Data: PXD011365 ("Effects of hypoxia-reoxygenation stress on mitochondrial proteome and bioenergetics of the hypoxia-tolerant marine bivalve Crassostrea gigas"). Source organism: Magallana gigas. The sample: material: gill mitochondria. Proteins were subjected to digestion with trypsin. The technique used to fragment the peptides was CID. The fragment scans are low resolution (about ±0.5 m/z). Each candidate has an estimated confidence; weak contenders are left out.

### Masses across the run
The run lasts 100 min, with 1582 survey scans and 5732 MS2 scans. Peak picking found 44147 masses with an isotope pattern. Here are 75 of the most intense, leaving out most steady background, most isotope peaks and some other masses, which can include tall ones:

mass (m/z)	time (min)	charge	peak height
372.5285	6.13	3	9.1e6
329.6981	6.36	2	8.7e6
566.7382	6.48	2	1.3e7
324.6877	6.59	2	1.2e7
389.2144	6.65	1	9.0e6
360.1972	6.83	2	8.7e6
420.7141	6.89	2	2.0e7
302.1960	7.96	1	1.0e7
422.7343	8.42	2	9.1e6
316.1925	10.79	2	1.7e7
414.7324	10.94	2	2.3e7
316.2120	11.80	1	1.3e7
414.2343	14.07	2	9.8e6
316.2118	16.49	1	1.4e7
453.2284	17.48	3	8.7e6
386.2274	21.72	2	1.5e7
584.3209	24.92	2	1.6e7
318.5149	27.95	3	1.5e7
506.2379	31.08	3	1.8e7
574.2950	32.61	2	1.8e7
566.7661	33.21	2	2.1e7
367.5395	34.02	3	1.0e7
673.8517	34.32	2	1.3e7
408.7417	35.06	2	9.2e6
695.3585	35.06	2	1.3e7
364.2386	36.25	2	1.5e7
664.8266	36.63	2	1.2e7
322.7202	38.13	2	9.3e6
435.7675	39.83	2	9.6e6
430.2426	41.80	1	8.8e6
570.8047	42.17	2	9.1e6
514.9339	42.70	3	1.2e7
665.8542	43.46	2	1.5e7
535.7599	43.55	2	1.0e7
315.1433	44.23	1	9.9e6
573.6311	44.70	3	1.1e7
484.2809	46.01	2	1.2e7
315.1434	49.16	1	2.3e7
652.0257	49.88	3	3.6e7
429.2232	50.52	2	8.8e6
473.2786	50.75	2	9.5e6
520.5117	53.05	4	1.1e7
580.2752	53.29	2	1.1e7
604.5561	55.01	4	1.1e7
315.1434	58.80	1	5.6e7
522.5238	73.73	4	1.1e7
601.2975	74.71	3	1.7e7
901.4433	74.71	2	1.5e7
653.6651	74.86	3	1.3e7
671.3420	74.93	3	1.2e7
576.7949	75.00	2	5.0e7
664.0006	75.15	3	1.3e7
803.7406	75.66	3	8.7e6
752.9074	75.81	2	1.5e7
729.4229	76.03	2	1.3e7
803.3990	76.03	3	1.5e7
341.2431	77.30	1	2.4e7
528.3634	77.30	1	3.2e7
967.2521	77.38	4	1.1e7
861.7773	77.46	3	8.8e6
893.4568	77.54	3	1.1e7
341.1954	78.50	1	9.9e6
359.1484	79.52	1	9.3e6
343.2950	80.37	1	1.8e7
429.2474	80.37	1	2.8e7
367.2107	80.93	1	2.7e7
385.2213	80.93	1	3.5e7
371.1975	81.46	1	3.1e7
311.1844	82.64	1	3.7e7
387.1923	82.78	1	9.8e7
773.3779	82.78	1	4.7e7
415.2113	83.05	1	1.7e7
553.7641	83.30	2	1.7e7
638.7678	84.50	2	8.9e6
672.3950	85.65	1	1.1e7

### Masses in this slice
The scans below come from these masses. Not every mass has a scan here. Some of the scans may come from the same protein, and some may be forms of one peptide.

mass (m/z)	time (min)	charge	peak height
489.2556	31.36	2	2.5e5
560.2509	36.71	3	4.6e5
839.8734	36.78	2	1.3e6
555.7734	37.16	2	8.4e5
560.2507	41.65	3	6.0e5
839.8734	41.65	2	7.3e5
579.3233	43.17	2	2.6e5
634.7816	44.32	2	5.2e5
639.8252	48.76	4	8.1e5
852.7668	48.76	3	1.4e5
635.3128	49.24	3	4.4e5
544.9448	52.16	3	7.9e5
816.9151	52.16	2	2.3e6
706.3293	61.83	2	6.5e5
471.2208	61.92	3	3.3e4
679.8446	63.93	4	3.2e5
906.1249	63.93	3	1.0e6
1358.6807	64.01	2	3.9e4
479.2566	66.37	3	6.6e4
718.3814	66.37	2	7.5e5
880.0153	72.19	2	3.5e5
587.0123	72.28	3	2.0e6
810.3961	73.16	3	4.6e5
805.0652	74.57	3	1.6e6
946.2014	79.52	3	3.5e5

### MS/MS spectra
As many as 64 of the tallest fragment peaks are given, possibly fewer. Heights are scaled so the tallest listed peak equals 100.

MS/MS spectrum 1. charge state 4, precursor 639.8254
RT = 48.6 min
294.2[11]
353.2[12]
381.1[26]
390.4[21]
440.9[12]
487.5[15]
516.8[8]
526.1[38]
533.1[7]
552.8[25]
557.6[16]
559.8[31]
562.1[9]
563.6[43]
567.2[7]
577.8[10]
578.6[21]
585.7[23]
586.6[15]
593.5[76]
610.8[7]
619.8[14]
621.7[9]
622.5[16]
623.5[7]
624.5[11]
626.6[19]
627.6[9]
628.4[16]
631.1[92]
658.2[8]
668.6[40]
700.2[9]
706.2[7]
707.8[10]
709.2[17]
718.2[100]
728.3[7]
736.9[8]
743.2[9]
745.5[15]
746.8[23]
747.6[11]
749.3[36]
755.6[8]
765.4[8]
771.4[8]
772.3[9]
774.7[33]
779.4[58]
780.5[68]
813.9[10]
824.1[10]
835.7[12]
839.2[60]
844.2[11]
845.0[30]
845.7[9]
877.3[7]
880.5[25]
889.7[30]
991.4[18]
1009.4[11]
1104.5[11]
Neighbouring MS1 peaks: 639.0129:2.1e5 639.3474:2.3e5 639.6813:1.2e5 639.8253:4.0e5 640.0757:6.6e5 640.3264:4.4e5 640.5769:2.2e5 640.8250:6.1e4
Ions assigned: {"294.2": "y2", "567.2": "y5", "779.4": "y7", "390.4": "y7^2", "440.9": "y8^2", "1009.4": "y9", "563.6": "b11^2", "668.6": "b13^2", "718.2": "b14^2", "774.7": "b15^2", "516.8": "b15^3", "839.2": "b16^2", "559.8": "b16^3", "889.7": "b17^2", "593.5": "b17^3", "991.4": "y9-H2O", "1104.5": "y10-H2O", "880.5": "y8 or b17-H2O^2"}
Suggested sequence: VTVTHKDGTADPIVIETPDSGEFK, probability 0.90

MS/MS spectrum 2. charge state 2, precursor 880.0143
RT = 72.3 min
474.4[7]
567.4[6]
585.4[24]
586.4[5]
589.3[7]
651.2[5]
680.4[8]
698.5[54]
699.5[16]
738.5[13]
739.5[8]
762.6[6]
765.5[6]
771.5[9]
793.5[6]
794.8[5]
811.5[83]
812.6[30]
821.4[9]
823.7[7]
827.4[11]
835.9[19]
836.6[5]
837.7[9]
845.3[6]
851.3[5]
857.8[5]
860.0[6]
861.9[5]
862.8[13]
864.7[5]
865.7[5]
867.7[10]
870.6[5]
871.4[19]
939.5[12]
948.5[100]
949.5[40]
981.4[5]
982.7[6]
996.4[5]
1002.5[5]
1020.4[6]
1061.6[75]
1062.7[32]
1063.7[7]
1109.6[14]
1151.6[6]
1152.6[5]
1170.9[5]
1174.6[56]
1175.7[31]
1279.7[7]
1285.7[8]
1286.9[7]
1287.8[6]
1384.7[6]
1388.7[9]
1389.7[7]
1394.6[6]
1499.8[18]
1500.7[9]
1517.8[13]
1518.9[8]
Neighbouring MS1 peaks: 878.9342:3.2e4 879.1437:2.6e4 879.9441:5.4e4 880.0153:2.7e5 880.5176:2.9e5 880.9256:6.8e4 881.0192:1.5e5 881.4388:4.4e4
Ions assigned: {"589.3": "y5", "948.5": "y8", "1061.6": "y9", "1174.6": "y10", "1388.7": "y12", "1517.8": "y13", "585.4": "b5", "698.5": "b6", "811.5": "b7", "1285.7": "b11", "1384.7": "b12", "1499.8": "b13", "567.4": "b5-H2O", "680.4": "b6-H2O", "793.5": "b7-H2O", "586.4": "b5 13C", "699.5": "b6 13C", "812.6": "b7 13C", "949.5": "y8 13C", "1062.7": "y9 13C", "1175.7": "y10 13C", "1389.7": "y12 13C", "1500.7": "b13 13C", "1518.9": "y13 13C"}
Suggested sequence: IKETLILPYVDVDLK, probability 0.99

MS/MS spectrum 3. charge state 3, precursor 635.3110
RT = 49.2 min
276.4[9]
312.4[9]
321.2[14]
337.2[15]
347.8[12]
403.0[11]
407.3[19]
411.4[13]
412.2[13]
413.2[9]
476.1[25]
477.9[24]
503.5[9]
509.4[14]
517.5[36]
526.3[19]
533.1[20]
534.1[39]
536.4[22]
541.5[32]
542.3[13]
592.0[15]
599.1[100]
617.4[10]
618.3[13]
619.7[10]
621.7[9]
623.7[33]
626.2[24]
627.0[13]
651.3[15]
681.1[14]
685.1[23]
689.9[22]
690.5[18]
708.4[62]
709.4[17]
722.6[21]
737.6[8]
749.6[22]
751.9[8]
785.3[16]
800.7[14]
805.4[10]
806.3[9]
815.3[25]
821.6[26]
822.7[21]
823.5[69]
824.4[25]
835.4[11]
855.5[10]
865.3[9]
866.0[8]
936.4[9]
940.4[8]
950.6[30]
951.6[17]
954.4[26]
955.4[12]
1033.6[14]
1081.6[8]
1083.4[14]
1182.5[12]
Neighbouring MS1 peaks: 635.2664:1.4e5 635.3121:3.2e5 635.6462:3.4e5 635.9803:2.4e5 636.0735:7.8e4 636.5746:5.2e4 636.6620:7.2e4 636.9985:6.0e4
Ions assigned: {"276.4": "y2", "407.3": "y3", "536.4": "y4", "651.3": "y5", "708.4": "y6", "823.5": "y7", "954.4": "y8", "477.9": "y8^2", "1083.4": "y9", "1182.5": "y10", "592.0": "y10^2", "689.9": "y12^2", "526.3": "b5", "623.7": "b6", "312.4": "b6^2", "722.6": "b7", "821.6": "b8", "411.4": "b8^2", "950.6": "b9", "476.1": "b9^2", "1081.6": "b10", "541.5": "b10^2", "599.1": "b11^2", "685.1": "b13^2", "749.6": "b14^2", "815.3": "b15^2", "865.3": "b16^2", "805.4": "y7-H2O", "509.4": "b5-NH3", "412.2": "b4 or y7^2", "709.4": "y6 13C", "824.4": "y7 13C", "951.6": "b9 13C", "955.4": "y8 13C"}
Suggested sequence: IKVANPVVEMDGDEMTR, probability 0.99

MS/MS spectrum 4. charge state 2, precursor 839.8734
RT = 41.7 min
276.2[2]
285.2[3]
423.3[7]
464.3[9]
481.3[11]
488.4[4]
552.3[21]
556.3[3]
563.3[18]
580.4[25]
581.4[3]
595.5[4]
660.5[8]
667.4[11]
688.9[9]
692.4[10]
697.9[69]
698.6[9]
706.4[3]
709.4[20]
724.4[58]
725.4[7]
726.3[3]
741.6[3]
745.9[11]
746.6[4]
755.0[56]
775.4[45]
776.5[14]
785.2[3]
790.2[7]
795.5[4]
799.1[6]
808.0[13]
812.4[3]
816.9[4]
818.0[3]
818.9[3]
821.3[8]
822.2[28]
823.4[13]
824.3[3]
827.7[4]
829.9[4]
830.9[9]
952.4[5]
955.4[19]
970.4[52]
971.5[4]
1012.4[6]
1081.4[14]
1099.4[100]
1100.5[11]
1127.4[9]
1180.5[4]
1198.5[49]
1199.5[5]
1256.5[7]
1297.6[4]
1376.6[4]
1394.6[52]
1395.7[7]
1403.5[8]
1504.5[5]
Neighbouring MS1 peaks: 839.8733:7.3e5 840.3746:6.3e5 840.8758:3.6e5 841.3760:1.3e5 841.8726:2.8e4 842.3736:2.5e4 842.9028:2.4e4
Ions assigned: {"276.2": "y2", "423.3": "y3", "667.4": "y5", "724.4": "y6", "970.4": "y8", "1099.4": "y9", "1198.5": "y10", "1297.6": "y11", "1394.6": "y12", "697.9": "y12^2", "755.0": "y13^2", "285.2": "b3", "481.3": "b5", "580.4": "b6", "709.4": "b7", "955.4": "b9", "1012.4": "b10", "1127.4": "b11", "1256.5": "b12", "1403.5": "b13", "1504.5": "b14", "706.4": "y6-H2O", "821.3": "y7-H2O", "822.2": "y7-NH3", "952.4": "y8-H2O", "1081.4": "y9-H2O", "1180.5": "y10-H2O", "1376.6": "y12-H2O", "688.9": "y12-H2O^2", "745.9": "y13-H2O^2", "464.3": "b5-NH3", "563.3": "b6-NH3", "692.4": "b7-NH3", "812.4": "a8", "552.3": "y4 or a6", "830.9": "precursor-H2O^2", "581.4": "b6 13C", "725.4": "y6 13C", "971.5": "y8 13C", "1100.5": "y9 13C", "1199.5": "y10 13C", "1395.7": "y12 13C"}
Suggested sequence: VANPVVEMDGDEM[+15.9949]TR, probability 0.99

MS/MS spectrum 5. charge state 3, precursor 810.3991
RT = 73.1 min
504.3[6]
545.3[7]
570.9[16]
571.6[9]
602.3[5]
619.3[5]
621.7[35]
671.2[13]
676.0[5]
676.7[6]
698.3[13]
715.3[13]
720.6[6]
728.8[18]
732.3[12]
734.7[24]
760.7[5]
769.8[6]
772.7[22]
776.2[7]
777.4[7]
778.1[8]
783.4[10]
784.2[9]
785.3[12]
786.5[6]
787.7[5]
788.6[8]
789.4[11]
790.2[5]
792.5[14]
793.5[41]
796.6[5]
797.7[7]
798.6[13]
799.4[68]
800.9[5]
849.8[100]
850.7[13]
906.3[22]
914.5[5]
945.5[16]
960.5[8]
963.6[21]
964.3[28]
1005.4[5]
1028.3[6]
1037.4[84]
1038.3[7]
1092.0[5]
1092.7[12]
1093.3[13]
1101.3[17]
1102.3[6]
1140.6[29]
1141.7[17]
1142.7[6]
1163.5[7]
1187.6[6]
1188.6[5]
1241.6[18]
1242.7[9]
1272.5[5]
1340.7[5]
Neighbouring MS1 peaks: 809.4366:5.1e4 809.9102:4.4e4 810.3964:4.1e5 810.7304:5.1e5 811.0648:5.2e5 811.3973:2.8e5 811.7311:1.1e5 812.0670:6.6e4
Ions assigned: {"785.3": "y6", "914.5": "y7", "1140.6": "y9", "570.9": "y9^2", "1241.6": "y10", "621.7": "y10^2", "1340.7": "y11", "671.2": "y11^2", "720.6": "y12^2", "849.8": "y15^2", "906.3": "y16^2", "963.6": "y17^2", "1037.4": "y18^2", "1101.3": "y19^2", "734.7": "y19^3", "772.7": "y20^3", "504.3": "b4", "619.3": "b5", "732.3": "b6", "545.3": "b10^2", "715.3": "b6-NH3", "1141.7": "y9 13C", "1242.7": "y10 13C"}
Suggested sequence: NNQM[+15.9949]DISGNVVTPEEFLQHLK, probability 0.99

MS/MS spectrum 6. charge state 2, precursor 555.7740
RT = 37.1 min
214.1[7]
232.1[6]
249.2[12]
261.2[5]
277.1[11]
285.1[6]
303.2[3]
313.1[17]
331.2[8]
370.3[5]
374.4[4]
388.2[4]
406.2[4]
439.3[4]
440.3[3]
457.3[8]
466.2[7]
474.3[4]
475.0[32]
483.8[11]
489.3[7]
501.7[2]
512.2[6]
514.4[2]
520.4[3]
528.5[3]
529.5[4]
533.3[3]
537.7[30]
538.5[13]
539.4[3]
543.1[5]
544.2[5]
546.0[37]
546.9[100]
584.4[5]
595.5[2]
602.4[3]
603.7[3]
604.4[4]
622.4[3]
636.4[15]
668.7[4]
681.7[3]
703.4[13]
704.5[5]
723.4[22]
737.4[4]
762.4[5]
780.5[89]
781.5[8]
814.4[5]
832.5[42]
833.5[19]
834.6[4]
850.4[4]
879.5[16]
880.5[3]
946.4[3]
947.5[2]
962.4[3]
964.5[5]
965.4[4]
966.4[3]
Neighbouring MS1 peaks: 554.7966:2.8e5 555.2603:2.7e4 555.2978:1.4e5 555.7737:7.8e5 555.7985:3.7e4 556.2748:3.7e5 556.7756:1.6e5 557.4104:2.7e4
Ions assigned: {"261.2": "y2", "374.4": "y3", "489.3": "y4", "636.4": "y5", "723.4": "y6", "780.5": "y7", "879.5": "y8", "483.8": "y9^2", "232.1": "b3", "331.2": "b4", "388.2": "b5", "622.4": "b7", "737.4": "b8", "850.4": "b9", "964.5": "b10", "762.4": "y7-H2O", "475.0": "y9-H2O^2", "214.1": "b3-H2O", "313.1": "b4-H2O", "370.3": "b5-H2O", "457.3": "b6-H2O", "832.5": "b9-H2O", "946.4": "b10-H2O", "303.2": "a4", "546.9": "precursor-H2O^2", "781.5": "y7 13C", "833.5": "b9-H2O 13C", "880.5": "y8 13C", "965.4": "b10 13C"}
Suggested sequence: SGSVGSFDLNK, probability 0.99

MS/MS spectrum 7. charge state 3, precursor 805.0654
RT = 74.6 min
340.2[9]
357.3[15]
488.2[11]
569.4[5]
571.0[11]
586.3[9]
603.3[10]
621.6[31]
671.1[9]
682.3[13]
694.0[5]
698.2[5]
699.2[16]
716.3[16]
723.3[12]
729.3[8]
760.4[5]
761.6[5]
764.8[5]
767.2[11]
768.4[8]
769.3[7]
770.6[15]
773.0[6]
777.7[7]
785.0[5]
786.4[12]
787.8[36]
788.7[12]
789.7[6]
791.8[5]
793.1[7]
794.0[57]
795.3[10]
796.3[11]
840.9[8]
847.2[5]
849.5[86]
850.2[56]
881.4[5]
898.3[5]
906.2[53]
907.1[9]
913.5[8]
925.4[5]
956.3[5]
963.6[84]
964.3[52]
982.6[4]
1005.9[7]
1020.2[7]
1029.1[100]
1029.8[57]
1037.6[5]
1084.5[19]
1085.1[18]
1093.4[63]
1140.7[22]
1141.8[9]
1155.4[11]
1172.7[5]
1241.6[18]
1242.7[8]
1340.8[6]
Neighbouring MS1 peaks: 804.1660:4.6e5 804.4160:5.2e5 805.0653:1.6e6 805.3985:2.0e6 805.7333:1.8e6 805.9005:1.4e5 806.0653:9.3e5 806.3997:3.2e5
Compared with scan 5, this peptide measures about 16.00 Da lighter. Recurring here: that scan's y9^2, y10, y10^2, y11, y11^2, y15^2, y16^2 and y17^2. Moved by the same mass, divided by the ion's charge: that scan's b4 to 488.2, b5 to 603.3, b6 to 716.3, y18^2 to 1029.1, y19^2 to 1093.4.
Ions assigned: {"1140.7": "y9", "571.0": "y9^2", "1241.6": "y10", "621.6": "y10^2", "1340.8": "y11", "671.1": "y11^2", "777.7": "y13^2", "849.5": "y15^2", "906.2": "y16^2", "963.6": "y17^2", "1029.1": "y18^2", "1093.4": "y19^2", "729.3": "y19^3", "767.2": "y20^3", "357.3": "b3", "488.2": "b4", "603.3": "b5", "716.3": "b6", "1172.7": "b11", "1020.2": "y18-H2O^2", "340.2": "b3-NH3", "586.3": "b5-NH3", "698.2": "b6-H2O", "699.2": "b6-NH3", "786.4": "b7-NH3", "1141.8": "y9 13C", "1242.7": "y10 13C"}
Suggested sequence: NNQMDISGNVVTPEEFLQHLK, probability 0.90

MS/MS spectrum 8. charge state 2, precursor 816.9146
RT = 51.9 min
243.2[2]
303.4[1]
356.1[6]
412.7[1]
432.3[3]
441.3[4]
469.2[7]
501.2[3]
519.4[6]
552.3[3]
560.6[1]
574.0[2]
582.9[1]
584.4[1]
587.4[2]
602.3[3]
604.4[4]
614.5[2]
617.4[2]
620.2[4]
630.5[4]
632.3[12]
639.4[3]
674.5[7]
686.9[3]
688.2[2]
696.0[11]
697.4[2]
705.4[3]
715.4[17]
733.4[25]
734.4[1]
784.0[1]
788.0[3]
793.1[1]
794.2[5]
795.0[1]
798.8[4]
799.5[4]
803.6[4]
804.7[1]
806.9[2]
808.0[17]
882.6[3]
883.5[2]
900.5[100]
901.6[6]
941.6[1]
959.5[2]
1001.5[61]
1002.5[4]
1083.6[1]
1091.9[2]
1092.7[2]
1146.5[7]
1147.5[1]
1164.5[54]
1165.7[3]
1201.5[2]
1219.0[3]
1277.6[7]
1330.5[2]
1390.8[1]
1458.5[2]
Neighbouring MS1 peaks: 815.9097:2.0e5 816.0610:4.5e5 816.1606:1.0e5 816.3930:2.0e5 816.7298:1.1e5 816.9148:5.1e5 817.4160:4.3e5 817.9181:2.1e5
Ions assigned: {"432.3": "y3", "617.4": "y5", "674.5": "y6", "803.6": "y7", "900.5": "y8", "1001.5": "y9", "501.2": "y9^2", "1164.5": "y10", "1277.6": "y11", "639.4": "y11^2", "696.0": "y12^2", "356.1": "b3", "469.2": "b4", "632.3": "b5", "733.4": "b6", "959.5": "b8", "882.6": "y8-H2O", "1146.5": "y10-H2O", "715.4": "b6-H2O", "441.3": "a4", "604.4": "a5", "705.4": "a6", "808.0": "precursor-H2O^2", "734.4": "b6 13C", "804.7": "y7 13C", "901.6": "y8 13C", "1002.5": "y9 13C", "1165.7": "y10 13C"}
Suggested sequence: LELIYTPEGGQEQR, probability 0.99

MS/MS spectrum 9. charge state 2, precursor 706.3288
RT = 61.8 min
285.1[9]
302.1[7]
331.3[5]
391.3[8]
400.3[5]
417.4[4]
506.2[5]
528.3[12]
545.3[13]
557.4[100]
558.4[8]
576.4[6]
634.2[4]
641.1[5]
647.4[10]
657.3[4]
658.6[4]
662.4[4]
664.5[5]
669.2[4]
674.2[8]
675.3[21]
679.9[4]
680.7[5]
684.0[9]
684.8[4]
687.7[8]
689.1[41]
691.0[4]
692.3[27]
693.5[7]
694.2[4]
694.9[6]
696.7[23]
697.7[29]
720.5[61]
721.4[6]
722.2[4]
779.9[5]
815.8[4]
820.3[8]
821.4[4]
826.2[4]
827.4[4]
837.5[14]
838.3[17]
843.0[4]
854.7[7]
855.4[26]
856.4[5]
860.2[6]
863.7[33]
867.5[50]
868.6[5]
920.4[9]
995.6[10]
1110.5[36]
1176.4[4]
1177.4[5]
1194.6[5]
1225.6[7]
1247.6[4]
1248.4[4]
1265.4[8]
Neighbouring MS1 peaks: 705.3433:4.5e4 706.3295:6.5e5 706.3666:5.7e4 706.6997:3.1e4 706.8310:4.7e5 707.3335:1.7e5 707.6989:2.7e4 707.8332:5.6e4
Ions assigned: {"331.3": "y3", "557.4": "y5", "720.5": "y6", "867.5": "y7", "995.6": "y8", "1110.5": "y9", "1225.6": "y10", "302.1": "b2", "545.3": "b4", "692.3": "b5", "855.4": "b6", "1194.6": "b9", "285.1": "b2-NH3", "528.3": "b4-NH3", "674.2": "b5-H2O", "675.3": "b5-NH3", "837.5": "b6-H2O", "838.3": "b6-NH3", "1247.6": "b10-H2O", "697.7": "precursor-H2O^2", "558.4": "y5 13C", "721.4": "y6 13C", "856.4": "b6 13C", "868.6": "y7 13C", "1248.4": "b10-H2O 13C"}
Suggested sequence: WDDQFYPELAK, probability 0.99

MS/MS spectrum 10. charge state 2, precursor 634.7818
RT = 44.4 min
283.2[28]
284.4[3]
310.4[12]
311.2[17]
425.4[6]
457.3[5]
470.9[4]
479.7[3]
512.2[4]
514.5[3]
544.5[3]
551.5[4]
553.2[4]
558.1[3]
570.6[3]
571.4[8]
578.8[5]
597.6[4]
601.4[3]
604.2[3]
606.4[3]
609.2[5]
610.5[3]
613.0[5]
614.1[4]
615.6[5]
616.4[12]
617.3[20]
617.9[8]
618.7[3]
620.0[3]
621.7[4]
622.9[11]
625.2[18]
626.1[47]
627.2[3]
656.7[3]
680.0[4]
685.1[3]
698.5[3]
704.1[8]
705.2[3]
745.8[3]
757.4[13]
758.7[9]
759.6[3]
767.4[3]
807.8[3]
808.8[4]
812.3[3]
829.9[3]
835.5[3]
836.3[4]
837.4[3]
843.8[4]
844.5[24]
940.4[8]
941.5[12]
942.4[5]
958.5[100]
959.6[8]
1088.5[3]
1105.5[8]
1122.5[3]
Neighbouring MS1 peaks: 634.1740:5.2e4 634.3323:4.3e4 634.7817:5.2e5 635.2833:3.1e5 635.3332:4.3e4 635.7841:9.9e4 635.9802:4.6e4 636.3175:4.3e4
Ions assigned: {"310.4": "y2", "457.3": "y3", "571.4": "y4", "757.4": "y6", "844.5": "y7", "958.5": "y8", "311.2": "b2", "425.4": "b3", "512.2": "b4", "812.3": "b7", "1122.5": "b9", "940.4": "y8-H2O", "1088.5": "y9-NH3", "609.2": "b5-H2O", "283.2": "a2", "941.5": "b8-H2O or y8-NH3", "626.1": "precursor-H2O^2", "959.6": "y8 13C"}
Suggested sequence: YFNSDANFYK, probability 0.99

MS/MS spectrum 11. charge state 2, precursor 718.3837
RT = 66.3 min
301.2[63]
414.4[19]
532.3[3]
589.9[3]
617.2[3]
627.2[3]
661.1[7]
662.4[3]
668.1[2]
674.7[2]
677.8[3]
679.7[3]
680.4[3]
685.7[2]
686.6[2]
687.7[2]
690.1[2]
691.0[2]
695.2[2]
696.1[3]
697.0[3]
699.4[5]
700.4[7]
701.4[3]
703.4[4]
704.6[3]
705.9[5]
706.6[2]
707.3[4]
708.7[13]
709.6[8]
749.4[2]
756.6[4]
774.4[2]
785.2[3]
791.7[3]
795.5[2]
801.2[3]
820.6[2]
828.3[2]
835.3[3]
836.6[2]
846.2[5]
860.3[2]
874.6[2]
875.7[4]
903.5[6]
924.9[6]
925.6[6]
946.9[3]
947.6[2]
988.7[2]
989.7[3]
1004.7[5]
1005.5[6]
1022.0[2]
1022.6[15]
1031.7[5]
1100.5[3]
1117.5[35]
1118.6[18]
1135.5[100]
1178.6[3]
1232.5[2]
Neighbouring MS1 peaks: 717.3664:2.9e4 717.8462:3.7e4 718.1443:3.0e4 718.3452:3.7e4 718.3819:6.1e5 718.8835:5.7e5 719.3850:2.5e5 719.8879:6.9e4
Ions assigned: {"301.2": "y3", "414.4": "y4", "756.6": "y7", "903.5": "y8", "1031.7": "y9", "1178.6": "y10", "589.9": "y10^2", "680.4": "b6", "1022.6": "b9", "1135.5": "b10", "662.4": "b6-H2O", "1117.5": "b10-H2O"}
Suggested sequence: GTVFQFENVLPGK, probability 0.99

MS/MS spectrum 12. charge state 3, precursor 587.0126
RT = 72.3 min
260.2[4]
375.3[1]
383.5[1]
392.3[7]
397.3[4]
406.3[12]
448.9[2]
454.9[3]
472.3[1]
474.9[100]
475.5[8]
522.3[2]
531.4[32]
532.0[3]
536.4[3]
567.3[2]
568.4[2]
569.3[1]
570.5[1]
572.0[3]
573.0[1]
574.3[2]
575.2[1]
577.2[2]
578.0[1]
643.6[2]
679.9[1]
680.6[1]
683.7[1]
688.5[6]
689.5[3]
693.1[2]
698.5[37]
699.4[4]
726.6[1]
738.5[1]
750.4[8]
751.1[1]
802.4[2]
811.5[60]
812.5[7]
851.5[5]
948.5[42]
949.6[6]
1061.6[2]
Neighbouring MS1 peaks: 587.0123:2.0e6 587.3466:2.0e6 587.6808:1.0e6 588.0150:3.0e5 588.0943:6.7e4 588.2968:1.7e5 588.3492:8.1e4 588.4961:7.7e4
Same neutral mass as scan 2, in a different charge state and at about the same time. The peaks in common include scan 2's b6, b7, y8 and y9.
Ions assigned: {"260.2": "y2", "688.5": "y6", "851.5": "y7", "948.5": "y8", "474.9": "y8^2", "1061.6": "y9", "531.4": "y9^2", "698.5": "b6", "811.5": "b7", "406.3": "b7^2", "454.9": "b8^2", "536.4": "b9^2", "567.3": "b5-H2O", "397.3": "b7-H2O^2", "750.4": "b13^2 or y13-H2O^2", "699.4": "b6 13C", "812.5": "b7 13C", "949.6": "y8 13C"}
Suggested sequence: IKETLILPYVDVDLK, probability 0.99

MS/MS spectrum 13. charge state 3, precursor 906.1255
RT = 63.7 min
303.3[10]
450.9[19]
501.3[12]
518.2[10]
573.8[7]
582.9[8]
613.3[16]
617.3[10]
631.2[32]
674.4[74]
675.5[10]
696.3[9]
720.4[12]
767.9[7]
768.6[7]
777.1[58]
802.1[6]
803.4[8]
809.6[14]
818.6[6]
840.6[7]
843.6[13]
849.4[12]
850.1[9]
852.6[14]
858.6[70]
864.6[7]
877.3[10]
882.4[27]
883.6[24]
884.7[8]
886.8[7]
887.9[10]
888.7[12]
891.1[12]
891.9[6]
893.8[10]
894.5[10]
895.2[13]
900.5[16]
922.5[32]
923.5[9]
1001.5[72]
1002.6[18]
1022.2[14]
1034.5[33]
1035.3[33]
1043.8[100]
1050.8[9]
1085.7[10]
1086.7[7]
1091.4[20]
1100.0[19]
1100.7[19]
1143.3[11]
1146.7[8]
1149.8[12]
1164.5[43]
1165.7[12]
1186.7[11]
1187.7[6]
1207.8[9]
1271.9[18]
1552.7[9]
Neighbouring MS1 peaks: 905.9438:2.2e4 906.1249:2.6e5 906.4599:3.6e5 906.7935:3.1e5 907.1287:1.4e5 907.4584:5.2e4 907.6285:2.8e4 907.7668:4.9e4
Compared with scan 8, the neutral mass is about 1083.54 Da heavier. Shared peaks include scan 8's y5, y6, y7, y8, y9, y9^2 and y10.
Ions assigned: {"303.3": "y2", "617.3": "y5", "674.4": "y6", "803.4": "y7", "900.5": "y8", "1001.5": "y9", "501.3": "y9^2", "1164.5": "y10", "582.9": "y10^2", "1043.8": "y19^2", "1100.0": "y20^2", "1149.8": "y21^2", "518.2": "b5", "631.2": "b6", "720.4": "b14^2", "777.1": "b15^2", "858.6": "b16^2", "1022.2": "b19^2", "1050.8": "b20^2", "1143.3": "b22^2", "1207.8": "b23^2", "1271.9": "b24^2", "1146.7": "y10-H2O", "1034.5": "y19-H2O^2", "613.3": "b6-H2O", "767.9": "b15-H2O^2", "696.3": "y19^3 or y12^2", "882.4": "b9-NH3 or y8-H2O", "675.5": "y6 13C", "1002.6": "y9 13C", "1165.7": "y10 13C"}
Suggested sequence: ATDMVIPGNGKLELIYTPEGGQEQR, probability 0.99

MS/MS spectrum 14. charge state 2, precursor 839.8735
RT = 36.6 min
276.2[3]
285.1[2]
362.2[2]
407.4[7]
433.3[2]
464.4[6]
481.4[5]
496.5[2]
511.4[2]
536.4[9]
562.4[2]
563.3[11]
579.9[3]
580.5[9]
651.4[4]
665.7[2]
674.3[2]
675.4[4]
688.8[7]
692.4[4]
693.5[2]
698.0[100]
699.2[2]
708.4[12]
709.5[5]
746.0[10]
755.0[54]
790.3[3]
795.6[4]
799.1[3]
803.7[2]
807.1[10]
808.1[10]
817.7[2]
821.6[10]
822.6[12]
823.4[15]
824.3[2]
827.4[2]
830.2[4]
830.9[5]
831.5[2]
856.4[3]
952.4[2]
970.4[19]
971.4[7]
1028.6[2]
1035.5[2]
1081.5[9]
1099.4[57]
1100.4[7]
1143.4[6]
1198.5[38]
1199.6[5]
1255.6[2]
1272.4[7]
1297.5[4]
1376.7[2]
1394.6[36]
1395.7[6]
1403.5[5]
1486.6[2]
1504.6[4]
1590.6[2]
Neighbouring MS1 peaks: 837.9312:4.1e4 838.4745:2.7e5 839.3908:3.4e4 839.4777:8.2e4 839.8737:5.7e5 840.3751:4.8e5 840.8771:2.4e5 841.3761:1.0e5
The same precursor as scan 4, but 5 min earlier. A modification may sit on another residue here, which would move the fragments between the two sites. Shared peaks include scan 4's y2, y8, y9, y10, y11, y12, y12^2 and y13^2.
Ions assigned: {"276.2": "y2", "407.4": "y3", "536.4": "y4", "651.4": "y5", "708.4": "y6", "823.4": "y7", "970.4": "y8", "1099.4": "y9", "1198.5": "y10", "1297.5": "y11", "1394.6": "y12", "698.0": "y12^2", "755.0": "y13^2", "790.3": "y14^2", "285.1": "b3", "481.4": "b5", "580.5": "b6", "856.4": "b8", "1028.6": "b10", "1143.4": "b11", "1272.4": "b12", "1403.5": "b13", "1504.6": "b14", "952.4": "y8-H2O", "1081.5": "y9-H2O", "1376.7": "y12-H2O", "746.0": "y13-H2O^2", "464.4": "b5-NH3", "562.4": "b6-H2O", "563.3": "b6-NH3", "692.4": "b7-NH3", "1255.6": "b12-NH3", "1486.6": "b14-H2O", "830.9": "precursor-H2O^2", "693.5": "b7-NH3 13C", "824.3": "y7 13C", "1100.4": "y9 13C", "1199.6": "y10 13C", "1395.7": "y12 13C"}
Suggested sequence: VANPVVEM[+15.9949]DGDEMTR, probability 0.99

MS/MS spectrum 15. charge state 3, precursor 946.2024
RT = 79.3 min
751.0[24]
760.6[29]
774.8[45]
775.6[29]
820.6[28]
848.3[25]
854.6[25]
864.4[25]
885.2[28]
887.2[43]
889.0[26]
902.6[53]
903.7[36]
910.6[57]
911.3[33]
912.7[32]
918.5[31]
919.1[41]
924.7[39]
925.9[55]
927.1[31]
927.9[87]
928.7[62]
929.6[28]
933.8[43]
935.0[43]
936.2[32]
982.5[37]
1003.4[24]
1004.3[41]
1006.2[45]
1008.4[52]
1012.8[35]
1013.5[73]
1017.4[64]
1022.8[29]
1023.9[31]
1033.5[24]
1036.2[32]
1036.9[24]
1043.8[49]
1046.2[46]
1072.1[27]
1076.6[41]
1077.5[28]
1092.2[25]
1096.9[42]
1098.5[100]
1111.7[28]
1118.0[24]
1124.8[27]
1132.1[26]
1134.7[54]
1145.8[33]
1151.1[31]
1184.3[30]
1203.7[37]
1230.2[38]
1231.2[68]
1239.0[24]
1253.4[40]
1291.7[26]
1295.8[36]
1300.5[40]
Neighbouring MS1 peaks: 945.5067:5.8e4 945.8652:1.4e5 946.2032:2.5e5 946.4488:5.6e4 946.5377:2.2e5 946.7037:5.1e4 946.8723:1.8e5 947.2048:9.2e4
Ions assigned: none
Suggested sequence: no confident match

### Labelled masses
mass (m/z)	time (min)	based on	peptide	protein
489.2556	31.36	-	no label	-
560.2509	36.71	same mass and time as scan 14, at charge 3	VANPVVEM[+15.9949]DGDEMTR	Isocitrate dehydrogenase [NADP] (A0A8W8N8J8)
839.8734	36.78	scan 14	VANPVVEM[+15.9949]DGDEMTR	Isocitrate dehydrogenase [NADP] (A0A8W8N8J8)
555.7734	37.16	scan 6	SGSVGSFDLNK	Nodal modulator 3 (K1Q4H2)
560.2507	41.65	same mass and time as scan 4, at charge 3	VANPVVEMDGDEM[+15.9949]TR	Isocitrate dehydrogenase [NADP] (A0A8W8N8J8)
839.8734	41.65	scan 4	VANPVVEMDGDEM[+15.9949]TR	Isocitrate dehydrogenase [NADP] (A0A8W8N8J8)
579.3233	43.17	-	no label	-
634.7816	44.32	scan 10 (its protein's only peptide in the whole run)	YFNSDANFYK	Receptor protein-tyrosine kinase (A0A8W8I4V4) (rests on one peptide)
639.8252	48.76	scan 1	VTVTHKDGTADPIVIETPDSGEFK	Nodal modulator 3 (K1Q4H2)
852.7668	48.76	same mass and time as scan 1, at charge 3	VTVTHKDGTADPIVIETPDSGEFK	Nodal modulator 3 (K1Q4H2)
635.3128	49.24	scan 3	IKVANPVVEMDGDEMTR	Isocitrate dehydrogenase [NADP] (A0A8W8N8J8)
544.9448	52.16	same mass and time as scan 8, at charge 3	LELIYTPEGGQEQR	Isocitrate dehydrogenase [NADP] (A0A8W8N8J8)
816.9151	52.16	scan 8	LELIYTPEGGQEQR	Isocitrate dehydrogenase [NADP] (A0A8W8N8J8)
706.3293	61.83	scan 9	WDDQFYPELAK	Methanethiol oxidase (K1QI40)
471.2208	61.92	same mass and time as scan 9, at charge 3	WDDQFYPELAK	Methanethiol oxidase (K1QI40)
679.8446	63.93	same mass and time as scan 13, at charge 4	ATDMVIPGNGKLELIYTPEGGQEQR	Isocitrate dehydrogenase [NADP] (A0A8W8N8J8)
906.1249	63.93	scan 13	ATDMVIPGNGKLELIYTPEGGQEQR	Isocitrate dehydrogenase [NADP] (A0A8W8N8J8)
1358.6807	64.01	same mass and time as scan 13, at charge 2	ATDMVIPGNGKLELIYTPEGGQEQR	Isocitrate dehydrogenase [NADP] (A0A8W8N8J8)
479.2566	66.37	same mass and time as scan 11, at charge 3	GTVFQFENVLPGK	Nodal modulator 3 (K1Q4H2)
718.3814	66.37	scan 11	GTVFQFENVLPGK	Nodal modulator 3 (K1Q4H2)
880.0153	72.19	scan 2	IKETLILPYVDVDLK	Isocitrate dehydrogenase [NADP] (A0A8W8N8J8)
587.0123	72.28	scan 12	IKETLILPYVDVDLK	Isocitrate dehydrogenase [NADP] (A0A8W8N8J8)
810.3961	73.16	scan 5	NNQM[+15.9949]DISGNVVTPEEFLQHLK	Nodal modulator 3 (K1Q4H2)
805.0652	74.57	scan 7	NNQMDISGNVVTPEEFLQHLK	Nodal modulator 3 (K1Q4H2)
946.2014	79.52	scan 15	no label	-

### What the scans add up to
- Scans 1, 5, 6, 7 and 11: 4 peptides of Nodal modulator 3 (CGI_10024118, K1Q4H2, Magallana gigas). These scans cover residues 668-680, 736-746, 901-924 and 1139-1159 of its 1316 residues.
- Scans 2, 3, 4, 8, 12, 13 and 14: 5 peptides of Isocitrate dehydrogenase [NADP] (A0A8W8N8J8, Magallana gigas). These scans cover residues 41-57, 63-77 and 178-202 of its 444 residues.